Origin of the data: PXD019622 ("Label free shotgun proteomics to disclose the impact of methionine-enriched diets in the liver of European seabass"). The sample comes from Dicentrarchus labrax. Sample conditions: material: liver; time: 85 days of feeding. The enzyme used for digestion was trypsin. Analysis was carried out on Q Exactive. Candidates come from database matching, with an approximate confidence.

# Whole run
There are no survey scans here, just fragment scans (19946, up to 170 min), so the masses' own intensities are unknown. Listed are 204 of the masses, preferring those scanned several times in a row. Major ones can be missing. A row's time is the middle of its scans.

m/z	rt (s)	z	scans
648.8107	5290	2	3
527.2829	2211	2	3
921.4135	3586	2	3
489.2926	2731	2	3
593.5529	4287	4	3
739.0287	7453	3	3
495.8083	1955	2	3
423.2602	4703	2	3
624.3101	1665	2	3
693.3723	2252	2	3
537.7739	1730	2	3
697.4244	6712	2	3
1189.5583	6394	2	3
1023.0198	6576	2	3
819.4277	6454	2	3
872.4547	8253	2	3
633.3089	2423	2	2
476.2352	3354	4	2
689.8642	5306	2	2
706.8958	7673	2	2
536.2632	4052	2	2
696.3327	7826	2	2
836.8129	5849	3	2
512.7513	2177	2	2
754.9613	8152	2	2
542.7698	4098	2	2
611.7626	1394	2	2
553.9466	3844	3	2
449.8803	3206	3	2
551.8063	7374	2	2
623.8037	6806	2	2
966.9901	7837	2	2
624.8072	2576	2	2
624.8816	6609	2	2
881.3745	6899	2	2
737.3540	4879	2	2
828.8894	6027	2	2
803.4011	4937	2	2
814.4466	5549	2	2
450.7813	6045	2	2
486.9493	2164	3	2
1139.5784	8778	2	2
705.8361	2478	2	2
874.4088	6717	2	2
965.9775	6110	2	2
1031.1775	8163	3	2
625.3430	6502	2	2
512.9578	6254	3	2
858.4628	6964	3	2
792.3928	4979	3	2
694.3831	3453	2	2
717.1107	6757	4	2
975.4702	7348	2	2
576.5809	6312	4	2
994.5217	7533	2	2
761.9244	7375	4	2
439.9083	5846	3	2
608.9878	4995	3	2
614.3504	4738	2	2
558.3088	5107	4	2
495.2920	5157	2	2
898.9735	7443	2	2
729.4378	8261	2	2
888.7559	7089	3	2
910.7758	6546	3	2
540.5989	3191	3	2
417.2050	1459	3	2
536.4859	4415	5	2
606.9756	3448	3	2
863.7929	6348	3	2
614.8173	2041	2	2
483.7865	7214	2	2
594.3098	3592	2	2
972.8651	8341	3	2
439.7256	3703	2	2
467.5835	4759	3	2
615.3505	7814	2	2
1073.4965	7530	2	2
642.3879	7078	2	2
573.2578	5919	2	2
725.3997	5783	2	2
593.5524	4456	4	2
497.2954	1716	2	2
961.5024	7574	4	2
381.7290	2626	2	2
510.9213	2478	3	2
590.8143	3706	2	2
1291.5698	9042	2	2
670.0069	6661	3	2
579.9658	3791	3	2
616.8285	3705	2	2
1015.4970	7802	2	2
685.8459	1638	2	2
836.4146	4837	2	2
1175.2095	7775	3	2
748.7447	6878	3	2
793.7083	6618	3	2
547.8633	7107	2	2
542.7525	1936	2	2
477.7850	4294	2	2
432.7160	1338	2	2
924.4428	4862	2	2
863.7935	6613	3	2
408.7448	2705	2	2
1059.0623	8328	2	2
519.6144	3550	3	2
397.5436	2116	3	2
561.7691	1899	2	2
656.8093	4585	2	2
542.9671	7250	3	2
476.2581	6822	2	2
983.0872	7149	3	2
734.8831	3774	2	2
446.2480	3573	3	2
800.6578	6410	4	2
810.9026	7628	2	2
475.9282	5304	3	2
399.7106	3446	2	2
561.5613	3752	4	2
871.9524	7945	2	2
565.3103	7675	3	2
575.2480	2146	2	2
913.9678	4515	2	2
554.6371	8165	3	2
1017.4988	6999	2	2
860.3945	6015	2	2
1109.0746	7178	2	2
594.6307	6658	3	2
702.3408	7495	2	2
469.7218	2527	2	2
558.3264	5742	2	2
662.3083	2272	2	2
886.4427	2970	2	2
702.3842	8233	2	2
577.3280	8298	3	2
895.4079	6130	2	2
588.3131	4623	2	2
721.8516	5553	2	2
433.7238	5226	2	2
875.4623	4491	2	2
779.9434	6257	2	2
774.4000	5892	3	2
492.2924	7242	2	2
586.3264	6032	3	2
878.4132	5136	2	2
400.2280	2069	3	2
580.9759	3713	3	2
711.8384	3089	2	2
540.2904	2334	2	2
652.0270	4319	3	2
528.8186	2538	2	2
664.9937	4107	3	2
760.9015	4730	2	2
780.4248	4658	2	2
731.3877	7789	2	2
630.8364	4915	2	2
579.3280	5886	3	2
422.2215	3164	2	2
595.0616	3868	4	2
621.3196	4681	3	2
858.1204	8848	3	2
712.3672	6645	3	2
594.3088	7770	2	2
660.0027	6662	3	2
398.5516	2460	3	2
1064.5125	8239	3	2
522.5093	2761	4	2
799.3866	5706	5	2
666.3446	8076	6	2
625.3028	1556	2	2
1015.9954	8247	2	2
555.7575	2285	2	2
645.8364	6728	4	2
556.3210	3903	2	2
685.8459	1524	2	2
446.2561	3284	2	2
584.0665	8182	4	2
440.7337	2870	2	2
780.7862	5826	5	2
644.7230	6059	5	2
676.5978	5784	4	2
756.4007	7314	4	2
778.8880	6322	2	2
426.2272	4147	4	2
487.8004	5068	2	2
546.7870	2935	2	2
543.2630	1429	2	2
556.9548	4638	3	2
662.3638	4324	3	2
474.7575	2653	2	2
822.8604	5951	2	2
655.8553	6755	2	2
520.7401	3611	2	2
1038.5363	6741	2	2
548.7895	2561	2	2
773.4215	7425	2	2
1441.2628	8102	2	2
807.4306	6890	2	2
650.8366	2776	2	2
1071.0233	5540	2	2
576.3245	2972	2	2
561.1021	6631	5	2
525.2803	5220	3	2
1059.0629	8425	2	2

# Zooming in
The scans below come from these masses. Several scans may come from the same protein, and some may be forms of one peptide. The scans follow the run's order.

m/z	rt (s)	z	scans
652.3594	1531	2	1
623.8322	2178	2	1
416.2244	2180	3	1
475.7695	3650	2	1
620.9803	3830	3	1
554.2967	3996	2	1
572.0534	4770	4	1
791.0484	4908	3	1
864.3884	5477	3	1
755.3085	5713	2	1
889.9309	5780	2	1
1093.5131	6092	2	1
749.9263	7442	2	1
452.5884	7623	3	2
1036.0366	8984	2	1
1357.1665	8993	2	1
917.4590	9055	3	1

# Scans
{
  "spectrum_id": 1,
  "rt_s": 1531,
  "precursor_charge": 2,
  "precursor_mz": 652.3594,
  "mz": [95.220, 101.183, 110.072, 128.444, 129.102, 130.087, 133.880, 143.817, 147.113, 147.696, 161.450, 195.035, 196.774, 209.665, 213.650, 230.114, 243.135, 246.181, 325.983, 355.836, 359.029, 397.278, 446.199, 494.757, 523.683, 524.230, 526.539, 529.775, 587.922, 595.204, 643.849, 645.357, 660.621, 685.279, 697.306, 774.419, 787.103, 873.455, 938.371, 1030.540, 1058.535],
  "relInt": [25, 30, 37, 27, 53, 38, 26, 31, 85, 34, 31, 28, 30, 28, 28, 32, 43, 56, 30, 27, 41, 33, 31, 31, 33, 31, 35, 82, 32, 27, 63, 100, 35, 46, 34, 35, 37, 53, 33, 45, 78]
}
Shortlist: unassigned

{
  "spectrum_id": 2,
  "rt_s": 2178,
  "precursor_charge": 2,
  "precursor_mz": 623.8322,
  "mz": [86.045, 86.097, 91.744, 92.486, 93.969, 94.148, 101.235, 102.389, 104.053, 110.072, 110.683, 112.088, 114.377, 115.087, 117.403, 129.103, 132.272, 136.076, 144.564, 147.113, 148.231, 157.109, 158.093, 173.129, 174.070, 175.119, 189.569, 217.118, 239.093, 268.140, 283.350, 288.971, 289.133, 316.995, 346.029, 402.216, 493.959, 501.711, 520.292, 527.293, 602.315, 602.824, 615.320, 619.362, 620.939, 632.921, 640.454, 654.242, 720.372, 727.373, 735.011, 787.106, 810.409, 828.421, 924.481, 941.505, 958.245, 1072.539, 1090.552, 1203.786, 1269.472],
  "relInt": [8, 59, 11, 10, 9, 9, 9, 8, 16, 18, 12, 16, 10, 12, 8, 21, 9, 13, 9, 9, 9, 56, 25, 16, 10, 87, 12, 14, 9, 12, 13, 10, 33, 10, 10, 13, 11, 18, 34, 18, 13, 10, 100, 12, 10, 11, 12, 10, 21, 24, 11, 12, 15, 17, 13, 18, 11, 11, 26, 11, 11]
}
Shortlist: {"RQLEAETLMR": 0.99}
Peak assignments:
m/z 615.320: precursor-NH3^2
m/z 175.119: y1
m/z 86.097: L/I immonium
m/z 157.109: y1-H2O
m/z 520.292: y4
m/z 289.133: y2-NH3
m/z 1090.552: y9
m/z 158.093: y1-NH3
m/z 727.373: b6
m/z 720.372: y6
m/z 527.293: b4
m/z 941.505: b8
m/z 828.421: b7
m/z 104.053: M immonium
m/z 112.088: R-NH3 immonium
m/z 810.409: b7-H2O
m/z 924.481: b8-NH3
m/z 402.216: y3-NH3
m/z 268.140: b2-NH3
m/z 1072.539: b9

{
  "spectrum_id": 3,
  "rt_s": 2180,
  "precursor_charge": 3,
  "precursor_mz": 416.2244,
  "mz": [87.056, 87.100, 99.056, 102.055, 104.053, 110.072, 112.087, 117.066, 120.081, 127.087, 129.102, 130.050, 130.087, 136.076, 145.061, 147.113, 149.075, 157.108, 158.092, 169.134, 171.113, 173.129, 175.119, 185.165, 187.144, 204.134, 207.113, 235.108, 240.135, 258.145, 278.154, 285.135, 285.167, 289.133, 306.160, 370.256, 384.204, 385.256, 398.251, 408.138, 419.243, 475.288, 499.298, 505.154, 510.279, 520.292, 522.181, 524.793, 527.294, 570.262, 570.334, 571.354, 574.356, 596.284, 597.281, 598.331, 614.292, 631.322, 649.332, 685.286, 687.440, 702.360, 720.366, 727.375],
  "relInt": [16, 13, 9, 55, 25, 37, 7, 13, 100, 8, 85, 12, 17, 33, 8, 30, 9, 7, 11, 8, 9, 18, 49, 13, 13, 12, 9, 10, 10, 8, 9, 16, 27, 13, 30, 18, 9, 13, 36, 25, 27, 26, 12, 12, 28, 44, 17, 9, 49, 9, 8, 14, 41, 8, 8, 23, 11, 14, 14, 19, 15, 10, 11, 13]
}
The same neutral mass as scan 2, at another charge and at about the same time. The peaks in common include that scan's b4, b6, y1, y4 and y6.
Shortlist: {"RQLEAETLMR": 0.99}
Peak assignments:
m/z 102.055: E immonium
m/z 527.294: b4
m/z 175.119: y1
m/z 520.292: y4
m/z 398.251: b3
m/z 306.160: y2
m/z 285.167: b2
m/z 419.243: y3
m/z 104.053: M immonium
m/z 598.331: b5
m/z 370.256: a3
m/z 649.332: y5
m/z 631.322: y5-H2O
m/z 289.133: y2-NH3
m/z 727.375: b6
m/z 499.298: a4
m/z 720.366: y6
m/z 158.092: y1-NH3
m/z 702.360: y6-H2O
m/z 570.334: a5
m/z 157.108: y1-H2O
m/z 112.087: R-NH3 immonium

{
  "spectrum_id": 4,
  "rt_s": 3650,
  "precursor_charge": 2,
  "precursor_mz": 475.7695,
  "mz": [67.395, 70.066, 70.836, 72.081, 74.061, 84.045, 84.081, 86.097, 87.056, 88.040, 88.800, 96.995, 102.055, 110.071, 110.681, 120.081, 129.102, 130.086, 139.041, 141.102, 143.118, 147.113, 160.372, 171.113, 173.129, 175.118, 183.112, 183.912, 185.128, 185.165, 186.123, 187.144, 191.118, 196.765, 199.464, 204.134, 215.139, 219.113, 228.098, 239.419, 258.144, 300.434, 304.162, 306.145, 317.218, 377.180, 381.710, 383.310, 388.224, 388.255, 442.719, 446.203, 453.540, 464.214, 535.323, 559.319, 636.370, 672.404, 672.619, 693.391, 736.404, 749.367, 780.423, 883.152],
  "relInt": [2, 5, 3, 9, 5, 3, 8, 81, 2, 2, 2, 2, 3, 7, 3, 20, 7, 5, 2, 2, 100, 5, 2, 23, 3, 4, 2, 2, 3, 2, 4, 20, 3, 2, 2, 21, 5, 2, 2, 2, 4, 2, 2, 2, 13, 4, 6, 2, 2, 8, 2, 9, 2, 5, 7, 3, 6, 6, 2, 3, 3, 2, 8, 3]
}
Shortlist: {"GLSGTFAIGK": 0.99}
Peak assignments:
m/z 143.118: a2
m/z 86.097: L/I immonium
m/z 171.113: b2
m/z 204.134: y2
m/z 120.081: F immonium
m/z 317.218: y3
m/z 84.081: K-NH3 immonium
m/z 388.255: y4
m/z 780.423: y8
m/z 129.102: y1-H2O
m/z 535.323: y5
m/z 636.370: y6
m/z 381.710: y8-H2O^2
m/z 130.086: y1-NH3
m/z 147.113: y1
m/z 74.061: T immonium
m/z 377.180: internal GTFA
m/z 258.144: b3
m/z 186.123: y2-H2O
m/z 191.118: internal FA-CO
m/z 693.391: y7
m/z 185.128: internal AI
m/z 306.145: internal GTF
m/z 219.113: internal FA

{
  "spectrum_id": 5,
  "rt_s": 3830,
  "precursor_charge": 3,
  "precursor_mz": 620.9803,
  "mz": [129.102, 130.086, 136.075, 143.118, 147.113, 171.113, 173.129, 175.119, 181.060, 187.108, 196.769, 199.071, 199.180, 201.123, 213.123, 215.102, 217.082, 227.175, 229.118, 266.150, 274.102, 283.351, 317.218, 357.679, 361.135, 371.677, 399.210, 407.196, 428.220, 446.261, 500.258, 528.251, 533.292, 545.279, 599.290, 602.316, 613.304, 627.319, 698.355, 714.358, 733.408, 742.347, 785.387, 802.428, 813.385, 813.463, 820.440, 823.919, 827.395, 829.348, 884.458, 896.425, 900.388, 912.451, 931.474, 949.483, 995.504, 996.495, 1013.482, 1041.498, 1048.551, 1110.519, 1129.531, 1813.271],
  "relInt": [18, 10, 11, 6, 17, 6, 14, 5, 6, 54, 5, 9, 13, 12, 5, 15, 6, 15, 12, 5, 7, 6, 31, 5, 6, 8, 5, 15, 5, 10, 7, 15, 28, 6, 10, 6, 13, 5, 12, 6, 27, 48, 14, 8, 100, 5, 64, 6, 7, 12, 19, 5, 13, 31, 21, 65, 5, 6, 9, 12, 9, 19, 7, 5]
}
Shortlist: {"DVGRGQEAVESLSSEGLK": 0.99}
Peak assignments:
m/z 813.385: b8
m/z 949.483: y9
m/z 820.440: y8
m/z 187.108: a2
m/z 742.347: b7
m/z 317.218: y3
m/z 912.451: b9
m/z 533.292: y5
m/z 733.408: y7
m/z 931.474: y9-H2O
m/z 884.458: a9
m/z 1110.519: b11-H2O
m/z 129.102: y1-H2O
m/z 147.113: y1
m/z 215.102: b2
m/z 407.196: b8^2
m/z 173.129: internal SL-CO
m/z 785.387: a8
m/z 613.304: b6
m/z 1041.498: b10
m/z 229.118: internal VE
m/z 201.123: internal SL
m/z 446.261: y4
m/z 130.086: y1-NH3
m/z 1048.551: y10
m/z 199.071: internal ES-H2O
m/z 802.428: y8-H2O
m/z 371.677: b7^2
m/z 274.102: internal SEG
m/z 823.919: y16^2
m/z 171.113: internal AV
m/z 143.118: internal AV-CO
m/z 361.135: internal SSEG
m/z 217.082: internal ES
m/z 602.316: y6-H2O
m/z 399.210: internal GRGQ
m/z 428.220: b4

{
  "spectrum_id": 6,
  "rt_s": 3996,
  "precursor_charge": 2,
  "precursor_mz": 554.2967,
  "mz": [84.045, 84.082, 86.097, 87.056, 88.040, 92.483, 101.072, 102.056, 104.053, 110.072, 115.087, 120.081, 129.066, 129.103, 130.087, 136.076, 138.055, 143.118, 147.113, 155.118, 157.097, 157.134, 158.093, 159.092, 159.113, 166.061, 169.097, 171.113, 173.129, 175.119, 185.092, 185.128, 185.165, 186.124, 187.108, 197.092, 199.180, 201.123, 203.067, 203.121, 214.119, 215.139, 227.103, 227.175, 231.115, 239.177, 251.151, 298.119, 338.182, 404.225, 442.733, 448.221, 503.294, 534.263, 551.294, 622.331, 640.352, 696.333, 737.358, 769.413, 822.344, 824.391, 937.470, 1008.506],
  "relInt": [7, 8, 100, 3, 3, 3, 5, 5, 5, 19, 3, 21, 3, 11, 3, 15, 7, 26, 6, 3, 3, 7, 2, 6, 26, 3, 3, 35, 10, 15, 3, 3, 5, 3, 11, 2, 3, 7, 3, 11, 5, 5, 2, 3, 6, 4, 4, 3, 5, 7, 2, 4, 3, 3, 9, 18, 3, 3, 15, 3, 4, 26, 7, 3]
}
Shortlist: {"VALSDAFTQR": 0.90}
Peak assignments:
m/z 86.097: L/I immonium
m/z 171.113: b2
m/z 143.118: a2
m/z 824.391: y7
m/z 120.081: F immonium
m/z 622.331: y5
m/z 737.358: y6
m/z 175.119: y1
m/z 173.129: internal LS-CO
m/z 551.294: y4
m/z 157.134: internal AL-CO
m/z 201.123: internal LS
m/z 937.470: y8
m/z 84.045: Q-NH3 immonium
m/z 404.225: y3
m/z 101.072: Q immonium
m/z 448.221: internal AFTQ
m/z 1008.506: y9
m/z 88.040: D immonium
m/z 534.263: y4-NH3
m/z 203.067: internal SD
m/z 185.128: internal AL
m/z 158.093: y1-NH3

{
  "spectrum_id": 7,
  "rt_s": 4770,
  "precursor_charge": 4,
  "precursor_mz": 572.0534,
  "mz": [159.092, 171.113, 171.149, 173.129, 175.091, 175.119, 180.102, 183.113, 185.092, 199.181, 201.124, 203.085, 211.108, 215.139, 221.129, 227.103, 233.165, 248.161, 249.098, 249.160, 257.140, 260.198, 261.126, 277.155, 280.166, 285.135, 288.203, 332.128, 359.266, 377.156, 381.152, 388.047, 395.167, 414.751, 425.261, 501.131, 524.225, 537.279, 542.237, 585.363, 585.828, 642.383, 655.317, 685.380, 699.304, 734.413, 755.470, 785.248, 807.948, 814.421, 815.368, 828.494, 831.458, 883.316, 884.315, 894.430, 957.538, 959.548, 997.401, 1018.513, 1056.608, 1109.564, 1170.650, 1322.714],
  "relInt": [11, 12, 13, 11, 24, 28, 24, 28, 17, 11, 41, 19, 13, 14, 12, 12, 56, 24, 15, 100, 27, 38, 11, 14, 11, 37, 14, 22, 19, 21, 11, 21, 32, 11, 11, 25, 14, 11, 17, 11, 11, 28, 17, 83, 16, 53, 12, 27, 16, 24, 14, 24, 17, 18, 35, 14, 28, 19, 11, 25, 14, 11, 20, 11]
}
Shortlist: {"YLEQHFPSLNVESRPEVLK": 0.99}
Peak assignments:
m/z 249.160: a2
m/z 734.413: y13^2
m/z 260.198: y2
m/z 395.167: internal EQH
m/z 957.538: y8
m/z 828.494: y7
m/z 377.156: internal EQH-H2O
m/z 1170.650: y10
m/z 359.266: y3
m/z 542.237: internal EQHF
m/z 807.948: y14^2
m/z 1056.608: y9
m/z 277.155: b2
m/z 585.828: y10^2
m/z 414.751: y7^2
m/z 585.363: y5

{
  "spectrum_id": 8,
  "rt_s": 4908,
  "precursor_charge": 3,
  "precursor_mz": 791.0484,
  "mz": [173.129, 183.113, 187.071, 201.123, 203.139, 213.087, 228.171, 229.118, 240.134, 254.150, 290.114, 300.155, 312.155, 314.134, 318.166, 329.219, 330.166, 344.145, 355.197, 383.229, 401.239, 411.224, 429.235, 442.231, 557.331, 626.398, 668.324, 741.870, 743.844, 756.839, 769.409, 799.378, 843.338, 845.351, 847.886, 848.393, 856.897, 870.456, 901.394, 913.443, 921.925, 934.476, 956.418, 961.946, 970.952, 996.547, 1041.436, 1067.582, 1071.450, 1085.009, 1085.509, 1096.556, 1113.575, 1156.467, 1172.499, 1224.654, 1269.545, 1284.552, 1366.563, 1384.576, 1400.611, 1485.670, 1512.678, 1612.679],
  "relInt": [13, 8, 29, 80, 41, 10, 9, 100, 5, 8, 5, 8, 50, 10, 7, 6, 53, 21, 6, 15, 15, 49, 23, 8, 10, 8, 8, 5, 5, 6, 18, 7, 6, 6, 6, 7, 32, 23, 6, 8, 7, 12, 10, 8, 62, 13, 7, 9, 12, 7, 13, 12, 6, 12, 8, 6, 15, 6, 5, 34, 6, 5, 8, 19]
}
Shortlist: {"VETVKPDTPEKEEDDIDIDAI": 0.99}
Peak assignments:
m/z 229.118: b2
m/z 201.123: a2
m/z 970.952: b17^2
m/z 330.166: b3
m/z 312.155: b3-H2O
m/z 411.224: b4-H2O
m/z 203.139: y2
m/z 856.897: b15^2
m/z 187.071: internal DA
m/z 870.456: b8
m/z 429.235: b4
m/z 344.145: internal DDI
m/z 769.409: b7
m/z 401.239: a4
m/z 1085.509: b19^2 iso1
m/z 1096.556: b10
m/z 213.087: internal PD
m/z 557.331: b5
m/z 314.134: internal PDT
m/z 228.171: internal VK
m/z 961.946: b17-H2O^2
m/z 668.324: internal PDTPEK
m/z 300.155: y3-H2O
m/z 442.231: internal KPDT
m/z 913.443: b16^2
m/z 1085.009: b19^2
m/z 799.378: b14^2
m/z 318.166: y3
m/z 848.393: b15-H2O^2 iso1
m/z 355.197: internal PEK
m/z 1224.654: b11
m/z 329.219: internal TVK
m/z 847.886: b15-H2O^2
m/z 741.870: b13^2

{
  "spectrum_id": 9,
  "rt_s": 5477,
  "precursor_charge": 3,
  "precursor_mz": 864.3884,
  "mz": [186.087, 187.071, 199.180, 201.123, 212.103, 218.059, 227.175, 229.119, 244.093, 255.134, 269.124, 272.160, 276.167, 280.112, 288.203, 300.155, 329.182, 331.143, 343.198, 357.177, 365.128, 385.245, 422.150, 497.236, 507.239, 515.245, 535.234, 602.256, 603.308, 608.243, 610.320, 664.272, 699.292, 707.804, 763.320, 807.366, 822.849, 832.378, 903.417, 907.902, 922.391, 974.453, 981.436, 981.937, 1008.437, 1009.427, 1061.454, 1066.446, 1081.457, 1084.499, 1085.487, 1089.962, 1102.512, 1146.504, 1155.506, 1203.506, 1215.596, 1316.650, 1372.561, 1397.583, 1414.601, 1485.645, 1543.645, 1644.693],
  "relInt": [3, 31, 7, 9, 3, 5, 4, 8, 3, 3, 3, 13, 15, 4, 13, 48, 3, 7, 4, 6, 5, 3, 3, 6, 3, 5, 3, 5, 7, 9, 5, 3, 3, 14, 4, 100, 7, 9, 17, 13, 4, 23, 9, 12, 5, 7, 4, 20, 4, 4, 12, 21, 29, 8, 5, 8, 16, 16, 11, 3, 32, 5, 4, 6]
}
Shortlist: {"GEILGC(+57.02)FGLTEPNHGSDPSSMETR": 0.99}
Peak assignments:
m/z 807.366: y7
m/z 300.155: b3
m/z 1414.601: y13
m/z 187.071: b2
m/z 1089.962: y20^2
m/z 1066.446: y10
m/z 276.167: y2
m/z 707.804: y13^2
m/z 907.902: y17^2
m/z 272.160: a3
m/z 981.937: y18^2 iso1
m/z 981.436: y18^2
m/z 608.243: internal PNHGSD
m/z 1203.506: y11
m/z 1146.504: y21^2
m/z 199.180: internal IL-CO
m/z 822.849: y15^2
m/z 331.143: internal LGC(+57.02)
m/z 1009.427: y9
m/z 1644.693: y15
m/z 218.059: internal GC(+57.02)
m/z 365.128: internal GC(+57.02)F
m/z 602.256: y11^2
m/z 227.175: internal IL
m/z 1543.645: y14
m/z 1081.457: y20-NH3^2
m/z 922.391: y8
m/z 1061.454: y19^2
m/z 763.320: y14-H2O^2
m/z 422.150: internal GC(+57.02)FG
m/z 1397.583: y13-NH3
m/z 699.292: y13-NH3^2
m/z 212.103: internal PN

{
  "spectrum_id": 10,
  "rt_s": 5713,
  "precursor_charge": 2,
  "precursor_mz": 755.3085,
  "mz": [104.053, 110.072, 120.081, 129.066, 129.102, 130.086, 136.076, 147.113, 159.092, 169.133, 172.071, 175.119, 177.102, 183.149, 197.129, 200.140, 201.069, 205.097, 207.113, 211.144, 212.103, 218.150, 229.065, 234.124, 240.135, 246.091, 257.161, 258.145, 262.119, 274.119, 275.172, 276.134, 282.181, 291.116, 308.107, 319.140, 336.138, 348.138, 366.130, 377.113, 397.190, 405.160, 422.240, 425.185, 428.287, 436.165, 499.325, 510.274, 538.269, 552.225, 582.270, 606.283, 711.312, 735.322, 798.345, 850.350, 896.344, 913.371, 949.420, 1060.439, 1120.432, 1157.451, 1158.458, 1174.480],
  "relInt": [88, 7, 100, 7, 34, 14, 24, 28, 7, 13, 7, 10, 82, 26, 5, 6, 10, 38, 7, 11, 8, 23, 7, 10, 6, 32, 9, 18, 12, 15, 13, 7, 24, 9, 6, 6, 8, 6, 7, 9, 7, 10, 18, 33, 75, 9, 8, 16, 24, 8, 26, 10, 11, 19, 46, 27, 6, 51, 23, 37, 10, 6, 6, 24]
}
Shortlist: {"GFMNFDSEC(+57.02)FQK": 0.99}
Peak assignments:
m/z 120.081: F immonium
m/z 104.053: M immonium
m/z 177.102: a2
m/z 913.371: y7
m/z 798.345: y6
m/z 205.097: b2
m/z 1060.439: y8
m/z 129.102: y1-H2O
m/z 246.091: internal MN
m/z 147.113: y1
m/z 582.270: y4
m/z 1174.480: y9
m/z 258.145: y2-NH3
m/z 422.240: y3
m/z 130.086: y1-NH3
m/z 275.172: y2
m/z 262.119: internal NF
m/z 711.312: y5
m/z 234.124: internal NF-CO
m/z 377.113: internal SEC(+57.02)
m/z 436.165: internal C(+57.02)FQ
m/z 257.161: y2-H2O
m/z 336.138: b3
m/z 276.134: internal FQ
m/z 308.107: internal C(+57.02)F
m/z 1158.458: y9-NH3 iso1
m/z 896.344: y7-NH3
m/z 1157.451: y9-NH3

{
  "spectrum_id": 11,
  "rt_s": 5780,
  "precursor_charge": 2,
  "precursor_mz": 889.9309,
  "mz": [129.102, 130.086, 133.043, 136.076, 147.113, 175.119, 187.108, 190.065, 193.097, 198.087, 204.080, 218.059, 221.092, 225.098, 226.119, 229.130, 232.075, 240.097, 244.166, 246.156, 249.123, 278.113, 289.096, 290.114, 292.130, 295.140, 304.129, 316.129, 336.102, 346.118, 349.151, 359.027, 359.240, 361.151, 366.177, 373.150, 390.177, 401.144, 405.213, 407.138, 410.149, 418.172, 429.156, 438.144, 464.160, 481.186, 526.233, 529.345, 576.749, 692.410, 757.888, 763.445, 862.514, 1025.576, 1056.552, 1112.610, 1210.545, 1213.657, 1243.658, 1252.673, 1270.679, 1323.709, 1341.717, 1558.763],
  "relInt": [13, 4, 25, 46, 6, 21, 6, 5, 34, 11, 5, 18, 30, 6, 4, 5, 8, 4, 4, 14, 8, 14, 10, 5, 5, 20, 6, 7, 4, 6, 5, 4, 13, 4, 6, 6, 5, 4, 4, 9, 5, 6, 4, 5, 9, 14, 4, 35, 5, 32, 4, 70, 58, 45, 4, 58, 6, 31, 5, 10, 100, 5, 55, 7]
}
Shortlist: {"GYGC(+57.02)AGTSYVAYGLIAR": 0.99}
Peak assignments:
m/z 1270.679: y12
m/z 763.445: y7
m/z 1112.610: y10
m/z 862.514: y8
m/z 1341.717: y13
m/z 136.076: Y immonium
m/z 1025.576: y9
m/z 529.345: y5
m/z 193.097: a2
m/z 692.410: y6
m/z 1213.657: y11
m/z 221.092: b2
m/z 133.043: C(cam) immonium
m/z 175.119: y1
m/z 218.059: internal GC(+57.02)
m/z 278.113: b3
m/z 246.156: y2
m/z 359.240: y3
m/z 289.096: internal GC(+57.02)A
m/z 1252.673: y12-H2O
m/z 232.075: internal C(+57.02)A
m/z 1558.763: y15
m/z 346.118: internal GC(+57.02)AG
m/z 229.130: y2-NH3
m/z 1323.709: y13-H2O
m/z 292.130: internal AYG
m/z 190.065: internal GC(+57.02)-CO
m/z 204.080: internal C(+57.02)A-CO
m/z 410.149: a4
m/z 438.144: b4
m/z 405.213: internal AYGL

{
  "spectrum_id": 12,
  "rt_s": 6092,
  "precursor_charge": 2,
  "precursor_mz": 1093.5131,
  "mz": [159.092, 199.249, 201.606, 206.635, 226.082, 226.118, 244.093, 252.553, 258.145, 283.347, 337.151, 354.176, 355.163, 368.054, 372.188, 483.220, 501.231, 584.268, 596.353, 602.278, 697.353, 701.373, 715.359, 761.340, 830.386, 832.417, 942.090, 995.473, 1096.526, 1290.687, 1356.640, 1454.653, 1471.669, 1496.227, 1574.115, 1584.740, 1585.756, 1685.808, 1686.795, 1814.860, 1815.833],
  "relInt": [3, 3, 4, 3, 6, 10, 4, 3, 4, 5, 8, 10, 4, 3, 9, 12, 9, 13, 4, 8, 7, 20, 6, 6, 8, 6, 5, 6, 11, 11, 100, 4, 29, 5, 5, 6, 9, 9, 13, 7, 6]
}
Shortlist: {"ENKETIDPYTYMPFGAGPR": 0.99}
Peak assignments:
m/z 1356.640: y12
m/z 1471.669: y13
m/z 701.373: y7
m/z 584.268: b5-H2O
m/z 483.220: b4-H2O
m/z 1096.526: y10
m/z 226.118: internal AGP
m/z 354.176: b3-H2O
m/z 501.231: b4
m/z 1685.808: y15
m/z 372.188: b3
m/z 1585.756: y14 iso1
m/z 830.386: b7
m/z 602.278: b5
m/z 1814.860: y16
m/z 697.353: b6-H2O
m/z 832.417: y8
m/z 995.473: y9
m/z 1584.740: y14
m/z 715.359: b6
m/z 226.082: b2-H2O
m/z 258.145: internal KE
m/z 244.093: b2
m/z 1454.653: y13-NH3
m/z 355.163: b3-NH3

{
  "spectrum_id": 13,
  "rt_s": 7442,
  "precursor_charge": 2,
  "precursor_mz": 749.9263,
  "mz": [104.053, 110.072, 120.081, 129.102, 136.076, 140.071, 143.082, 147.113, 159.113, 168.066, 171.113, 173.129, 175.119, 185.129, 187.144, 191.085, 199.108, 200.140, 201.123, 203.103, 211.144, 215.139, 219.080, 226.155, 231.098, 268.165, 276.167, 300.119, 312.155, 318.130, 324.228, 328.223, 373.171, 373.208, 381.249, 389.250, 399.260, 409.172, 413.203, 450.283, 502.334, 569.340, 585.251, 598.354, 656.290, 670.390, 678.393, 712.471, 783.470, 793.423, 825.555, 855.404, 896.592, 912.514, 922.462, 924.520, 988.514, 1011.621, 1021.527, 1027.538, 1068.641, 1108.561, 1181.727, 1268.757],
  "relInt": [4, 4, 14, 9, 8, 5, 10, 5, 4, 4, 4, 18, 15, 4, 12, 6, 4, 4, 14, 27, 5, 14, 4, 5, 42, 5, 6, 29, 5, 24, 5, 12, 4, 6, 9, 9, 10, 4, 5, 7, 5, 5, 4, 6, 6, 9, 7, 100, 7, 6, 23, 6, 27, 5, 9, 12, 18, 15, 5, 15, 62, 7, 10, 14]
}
Shortlist: {"TESLGDALPLIITR": 0.99}
Peak assignments:
m/z 712.471: y6
m/z 1068.641: y10
m/z 231.098: b2
m/z 300.119: b3-H2O
m/z 203.103: a2
m/z 896.592: y8
m/z 318.130: b3
m/z 825.555: y7
m/z 173.129: internal SL-CO
m/z 1011.621: y9
m/z 175.119: y1
m/z 215.139: internal IT
m/z 201.123: internal SL
m/z 1268.757: y12
m/z 328.223: internal IIT
m/z 187.144: internal IT-CO
m/z 1181.727: y11
m/z 389.250: y3
m/z 276.167: y2
m/z 656.290: b7-H2O
m/z 211.144: internal LP
m/z 413.203: b4-H2O
m/z 324.228: internal LPL
m/z 502.334: y4
m/z 185.129: internal AL
m/z 373.171: internal SLGD
m/z 171.113: internal LG
m/z 585.251: b6-H2O

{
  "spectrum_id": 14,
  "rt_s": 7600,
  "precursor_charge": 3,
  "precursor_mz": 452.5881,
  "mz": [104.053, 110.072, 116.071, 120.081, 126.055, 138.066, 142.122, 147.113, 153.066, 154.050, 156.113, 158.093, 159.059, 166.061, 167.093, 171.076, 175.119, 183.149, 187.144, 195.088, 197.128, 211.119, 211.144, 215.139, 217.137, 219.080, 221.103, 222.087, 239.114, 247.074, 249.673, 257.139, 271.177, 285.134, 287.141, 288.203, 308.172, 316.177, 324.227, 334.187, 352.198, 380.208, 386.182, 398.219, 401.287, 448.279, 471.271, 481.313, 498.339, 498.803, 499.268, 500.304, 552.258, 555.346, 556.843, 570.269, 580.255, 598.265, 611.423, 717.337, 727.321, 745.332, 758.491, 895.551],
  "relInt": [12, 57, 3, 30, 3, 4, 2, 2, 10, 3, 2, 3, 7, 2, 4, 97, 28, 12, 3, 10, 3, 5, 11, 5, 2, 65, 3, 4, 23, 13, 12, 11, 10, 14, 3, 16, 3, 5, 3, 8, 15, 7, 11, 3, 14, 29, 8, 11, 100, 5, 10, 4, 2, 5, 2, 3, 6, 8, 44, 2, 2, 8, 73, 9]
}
Shortlist: {"DMLTHFLPIIR": 0.99}
Peak assignments:
m/z 498.339: y4
m/z 758.491: y6
m/z 219.080: a2
m/z 110.072: H immonium
m/z 611.423: y5
m/z 120.081: F immonium
m/z 448.279: y7^2
m/z 175.119: y1
m/z 239.114: internal TH
m/z 288.203: y2
m/z 352.198: internal LTH
m/z 401.287: y3
m/z 285.134: internal HF
m/z 247.074: b2
m/z 183.149: internal LP-CO
m/z 249.673: y4^2
m/z 104.053: M immonium
m/z 481.313: y4-NH3
m/z 211.144: internal LP
m/z 386.182: internal THF
m/z 257.139: internal HF-CO
m/z 271.177: y2-NH3
m/z 499.268: internal LTHF
m/z 895.551: y7
m/z 598.265: b5
m/z 745.332: b6
m/z 334.187: internal LTH-H2O
m/z 580.255: b5-H2O
m/z 555.346: y9^2
m/z 211.119: internal TH-CO
m/z 498.803: y8^2
m/z 215.139: internal LT
m/z 398.219: internal HFL
m/z 158.093: y1-NH3
m/z 324.227: internal LPI
m/z 221.103: internal TH-H2O
m/z 570.269: a5
m/z 187.144: internal LT-CO
m/z 197.128: internal LT-H2O
m/z 717.337: a6
m/z 727.321: b6-H2O

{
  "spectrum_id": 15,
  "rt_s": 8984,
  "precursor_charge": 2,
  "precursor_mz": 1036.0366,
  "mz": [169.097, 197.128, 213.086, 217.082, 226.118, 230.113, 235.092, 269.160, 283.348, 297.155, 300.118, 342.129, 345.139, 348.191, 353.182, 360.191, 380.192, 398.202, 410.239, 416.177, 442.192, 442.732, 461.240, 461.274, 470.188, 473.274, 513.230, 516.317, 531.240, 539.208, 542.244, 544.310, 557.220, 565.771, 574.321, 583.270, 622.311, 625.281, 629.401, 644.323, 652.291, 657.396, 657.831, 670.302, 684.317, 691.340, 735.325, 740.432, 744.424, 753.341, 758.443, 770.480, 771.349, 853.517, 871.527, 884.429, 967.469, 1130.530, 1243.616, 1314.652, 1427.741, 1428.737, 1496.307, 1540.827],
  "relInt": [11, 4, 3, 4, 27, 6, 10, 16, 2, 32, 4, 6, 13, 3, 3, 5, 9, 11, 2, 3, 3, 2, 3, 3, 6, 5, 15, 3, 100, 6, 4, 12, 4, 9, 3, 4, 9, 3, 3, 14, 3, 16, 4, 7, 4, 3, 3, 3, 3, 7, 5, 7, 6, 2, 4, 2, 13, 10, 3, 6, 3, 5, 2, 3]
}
Shortlist: {"SPDEGAITPVYLALLPAGATD": 0.99}
Peak assignments:
m/z 531.240: y6
m/z 297.155: internal PAGA
m/z 226.118: internal PAG
m/z 657.396: internal PVYLAL
m/z 513.230: y6-H2O
m/z 644.323: y7
m/z 345.139: y4-H2O
m/z 967.469: b10
m/z 544.310: internal PVYLA
m/z 169.097: internal PA
m/z 398.202: internal PAGAT
m/z 1130.530: b11
m/z 235.092: y2
m/z 670.302: b7
m/z 753.341: b8-H2O
m/z 470.188: internal PDEGA
m/z 342.129: internal PDE
m/z 1314.652: b13
m/z 230.113: internal GAT
m/z 539.208: b6-H2O
m/z 771.349: b8
m/z 473.274: internal PVYL
m/z 360.191: internal PVY
m/z 1428.737: b14 iso1
m/z 557.220: b6
m/z 583.270: internal PDEGAI
m/z 300.118: b3
m/z 197.128: internal PV
m/z 217.082: y2-H2O
m/z 652.291: b7-H2O
m/z 1427.741: b14
m/z 416.177: y5-H2O
m/z 1540.827: b15
m/z 213.086: internal PD
m/z 348.191: internal YLA
m/z 1243.616: b12
m/z 461.274: internal YLAL
m/z 461.240: internal TPVY

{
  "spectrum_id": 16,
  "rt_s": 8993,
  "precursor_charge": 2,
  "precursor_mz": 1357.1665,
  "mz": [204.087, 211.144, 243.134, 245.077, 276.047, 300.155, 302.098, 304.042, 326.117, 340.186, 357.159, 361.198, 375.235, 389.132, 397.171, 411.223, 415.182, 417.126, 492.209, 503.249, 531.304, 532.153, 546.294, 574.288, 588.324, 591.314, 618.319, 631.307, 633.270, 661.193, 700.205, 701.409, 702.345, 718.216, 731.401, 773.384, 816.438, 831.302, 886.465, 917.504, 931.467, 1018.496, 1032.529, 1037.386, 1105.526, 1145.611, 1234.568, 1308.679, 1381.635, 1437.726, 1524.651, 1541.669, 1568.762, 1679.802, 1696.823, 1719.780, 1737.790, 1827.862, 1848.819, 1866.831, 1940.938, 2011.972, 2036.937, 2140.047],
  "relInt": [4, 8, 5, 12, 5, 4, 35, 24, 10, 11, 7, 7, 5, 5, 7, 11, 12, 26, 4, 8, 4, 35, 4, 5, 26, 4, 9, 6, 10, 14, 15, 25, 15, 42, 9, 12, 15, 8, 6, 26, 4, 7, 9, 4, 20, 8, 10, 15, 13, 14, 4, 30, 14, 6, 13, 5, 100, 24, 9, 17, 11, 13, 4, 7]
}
Shortlist: {"APIEYQALMQMEYLDSVINESLR": 0.99}
Peak assignments:
m/z 917.504: y8
m/z 1827.862: y15
m/z 1866.831: b16-NH3
m/z 1308.679: y11
m/z 702.345: b6
m/z 1568.762: y13
m/z 1437.726: y12
m/z 2011.972: y17
m/z 1696.823: y14
m/z 773.384: b7
m/z 340.186: internal PIE
m/z 1940.938: y16
m/z 411.223: b4
m/z 618.319: y5
m/z 731.401: y6
m/z 1032.529: y9
m/z 503.249: internal PIEY
m/z 1145.611: y10
m/z 2140.047: y18
m/z 1679.802: y14-NH3
m/z 631.307: internal PIEYQ
m/z 886.465: b8
m/z 574.288: b5
m/z 375.235: y3
m/z 546.294: a5
m/z 492.209: internal EYQA

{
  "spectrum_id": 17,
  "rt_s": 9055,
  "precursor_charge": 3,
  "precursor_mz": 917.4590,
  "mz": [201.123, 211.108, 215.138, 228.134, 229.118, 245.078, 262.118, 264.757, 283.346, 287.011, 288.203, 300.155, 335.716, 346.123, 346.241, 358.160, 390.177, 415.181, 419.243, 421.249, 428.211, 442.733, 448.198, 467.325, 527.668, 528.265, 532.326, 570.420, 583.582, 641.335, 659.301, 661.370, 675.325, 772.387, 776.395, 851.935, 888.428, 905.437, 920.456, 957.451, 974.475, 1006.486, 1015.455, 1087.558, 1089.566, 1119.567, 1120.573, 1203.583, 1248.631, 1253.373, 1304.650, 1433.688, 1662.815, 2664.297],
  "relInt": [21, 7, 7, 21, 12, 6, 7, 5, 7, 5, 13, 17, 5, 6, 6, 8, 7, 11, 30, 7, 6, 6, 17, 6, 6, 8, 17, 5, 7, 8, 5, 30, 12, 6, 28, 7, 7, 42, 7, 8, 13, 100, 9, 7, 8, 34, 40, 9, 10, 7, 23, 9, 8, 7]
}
Shortlist: {"VQFNWLDALDLEGQLTEDEIMIR isolated at M+2": 0.99}
Peak assignments:
m/z 1006.486: y8
m/z 905.437: y7
m/z 1120.573: y9 iso1
m/z 1119.567: y9
m/z 419.243: y3
m/z 661.370: y5
m/z 776.395: y6
m/z 1304.650: y11
m/z 201.123: internal LD-CO
m/z 228.134: b2
m/z 300.155: internal LDA
m/z 448.198: internal FNW
m/z 532.326: y4
m/z 288.203: y2
m/z 974.475: b8
m/z 229.118: internal LD
m/z 675.325: b5
m/z 415.181: internal DALD
m/z 1433.688: y12
m/z 957.451: b8-NH3
m/z 358.160: internal DLE
m/z 1087.558: b9
m/z 262.118: internal FN
m/z 211.108: b2-NH3
m/z 215.138: internal LT
m/z 390.177: internal QFN
m/z 245.078: internal ED
m/z 346.123: internal TED
m/z 428.211: internal LEGQ

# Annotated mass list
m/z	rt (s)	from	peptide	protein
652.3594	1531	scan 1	unknown	-
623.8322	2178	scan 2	RQLEAETLMR	lmnb2
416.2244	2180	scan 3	RQLEAETLMR	lmnb2
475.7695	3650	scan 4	GLSGTFAIGK	Heterochromatin protein 1-binding protein 3 (A0A8C4NHR9)
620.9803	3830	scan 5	DVGRGQEAVESLSSEGLK	cbr1
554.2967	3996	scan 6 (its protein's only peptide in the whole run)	VALSDAFTQR	ccdc51 (rests on one peptide)
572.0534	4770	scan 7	YLEQHFPSLNVESRPEVLK	Heterochromatin protein 1-binding protein 3 (A0A8C4NHR9)
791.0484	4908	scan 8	VETVKPDTPEKEEDDIDIDAI	eif5
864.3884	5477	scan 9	GEILGC(+57.02)FGLTEPNHGSDPSSMETR	Glutaryl-CoA dehydrogenase, mitochondrial (A0A8C4NQ09)
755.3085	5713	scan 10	GFMNFDSEC(+57.02)FQK	Cytochrome P450 3A (A0EPJ8)
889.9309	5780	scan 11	GYGC(+57.02)AGTSYVAYGLIAR	Glutaryl-CoA dehydrogenase, mitochondrial (A0A8C4NQ09)
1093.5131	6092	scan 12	ENKETIDPYTYMPFGAGPR	Cytochrome P450 3A (A0EPJ8)
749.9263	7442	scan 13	TESLGDALPLIITR	Heterochromatin protein 1-binding protein 3 (A0A8C4NHR9)
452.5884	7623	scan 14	DMLTHFLPIIR	cbr1
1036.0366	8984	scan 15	SPDEGAITPVYLALLPAGATD	cbr1
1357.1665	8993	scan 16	APIEYQALMQMEYLDSVINESLR	Cytochrome P450 3A (A0EPJ8)
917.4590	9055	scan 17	VQFNWLDALDLEGQLTEDEIMIR isolated at M+2	Glutaryl-CoA dehydrogenase, mitochondrial (A0A8C4NQ09)

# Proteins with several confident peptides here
- Scans 4, 7 and 13: 3 peptides of Heterochromatin protein 1-binding protein 3 (A0A8C4NHR9). These scans cover residues 188-197, 209-222 and 237-255 of its 532 residues.
- Scans 5, 14 and 15: 3 peptides of carbonyl reductase (NADPH) (cbr1, A0A1L2DSA5). These scans cover residues 37-54, 118-128 and 241-261 of its 275 residues.
- Scans 9, 11 and 17: 3 peptides of Glutaryl-CoA dehydrogenase, mitochondrial (LOC127355965, A0A8C4NQ09). These scans cover residues 48-70, 114-130 and 173-196 of its 440 residues.
- Scans 10, 12 and 16: 3 peptides of Cytochrome P450 3A (A0EPJ8). These scans cover residues 56-67, 346-368 and 425-443 of its 504 residues.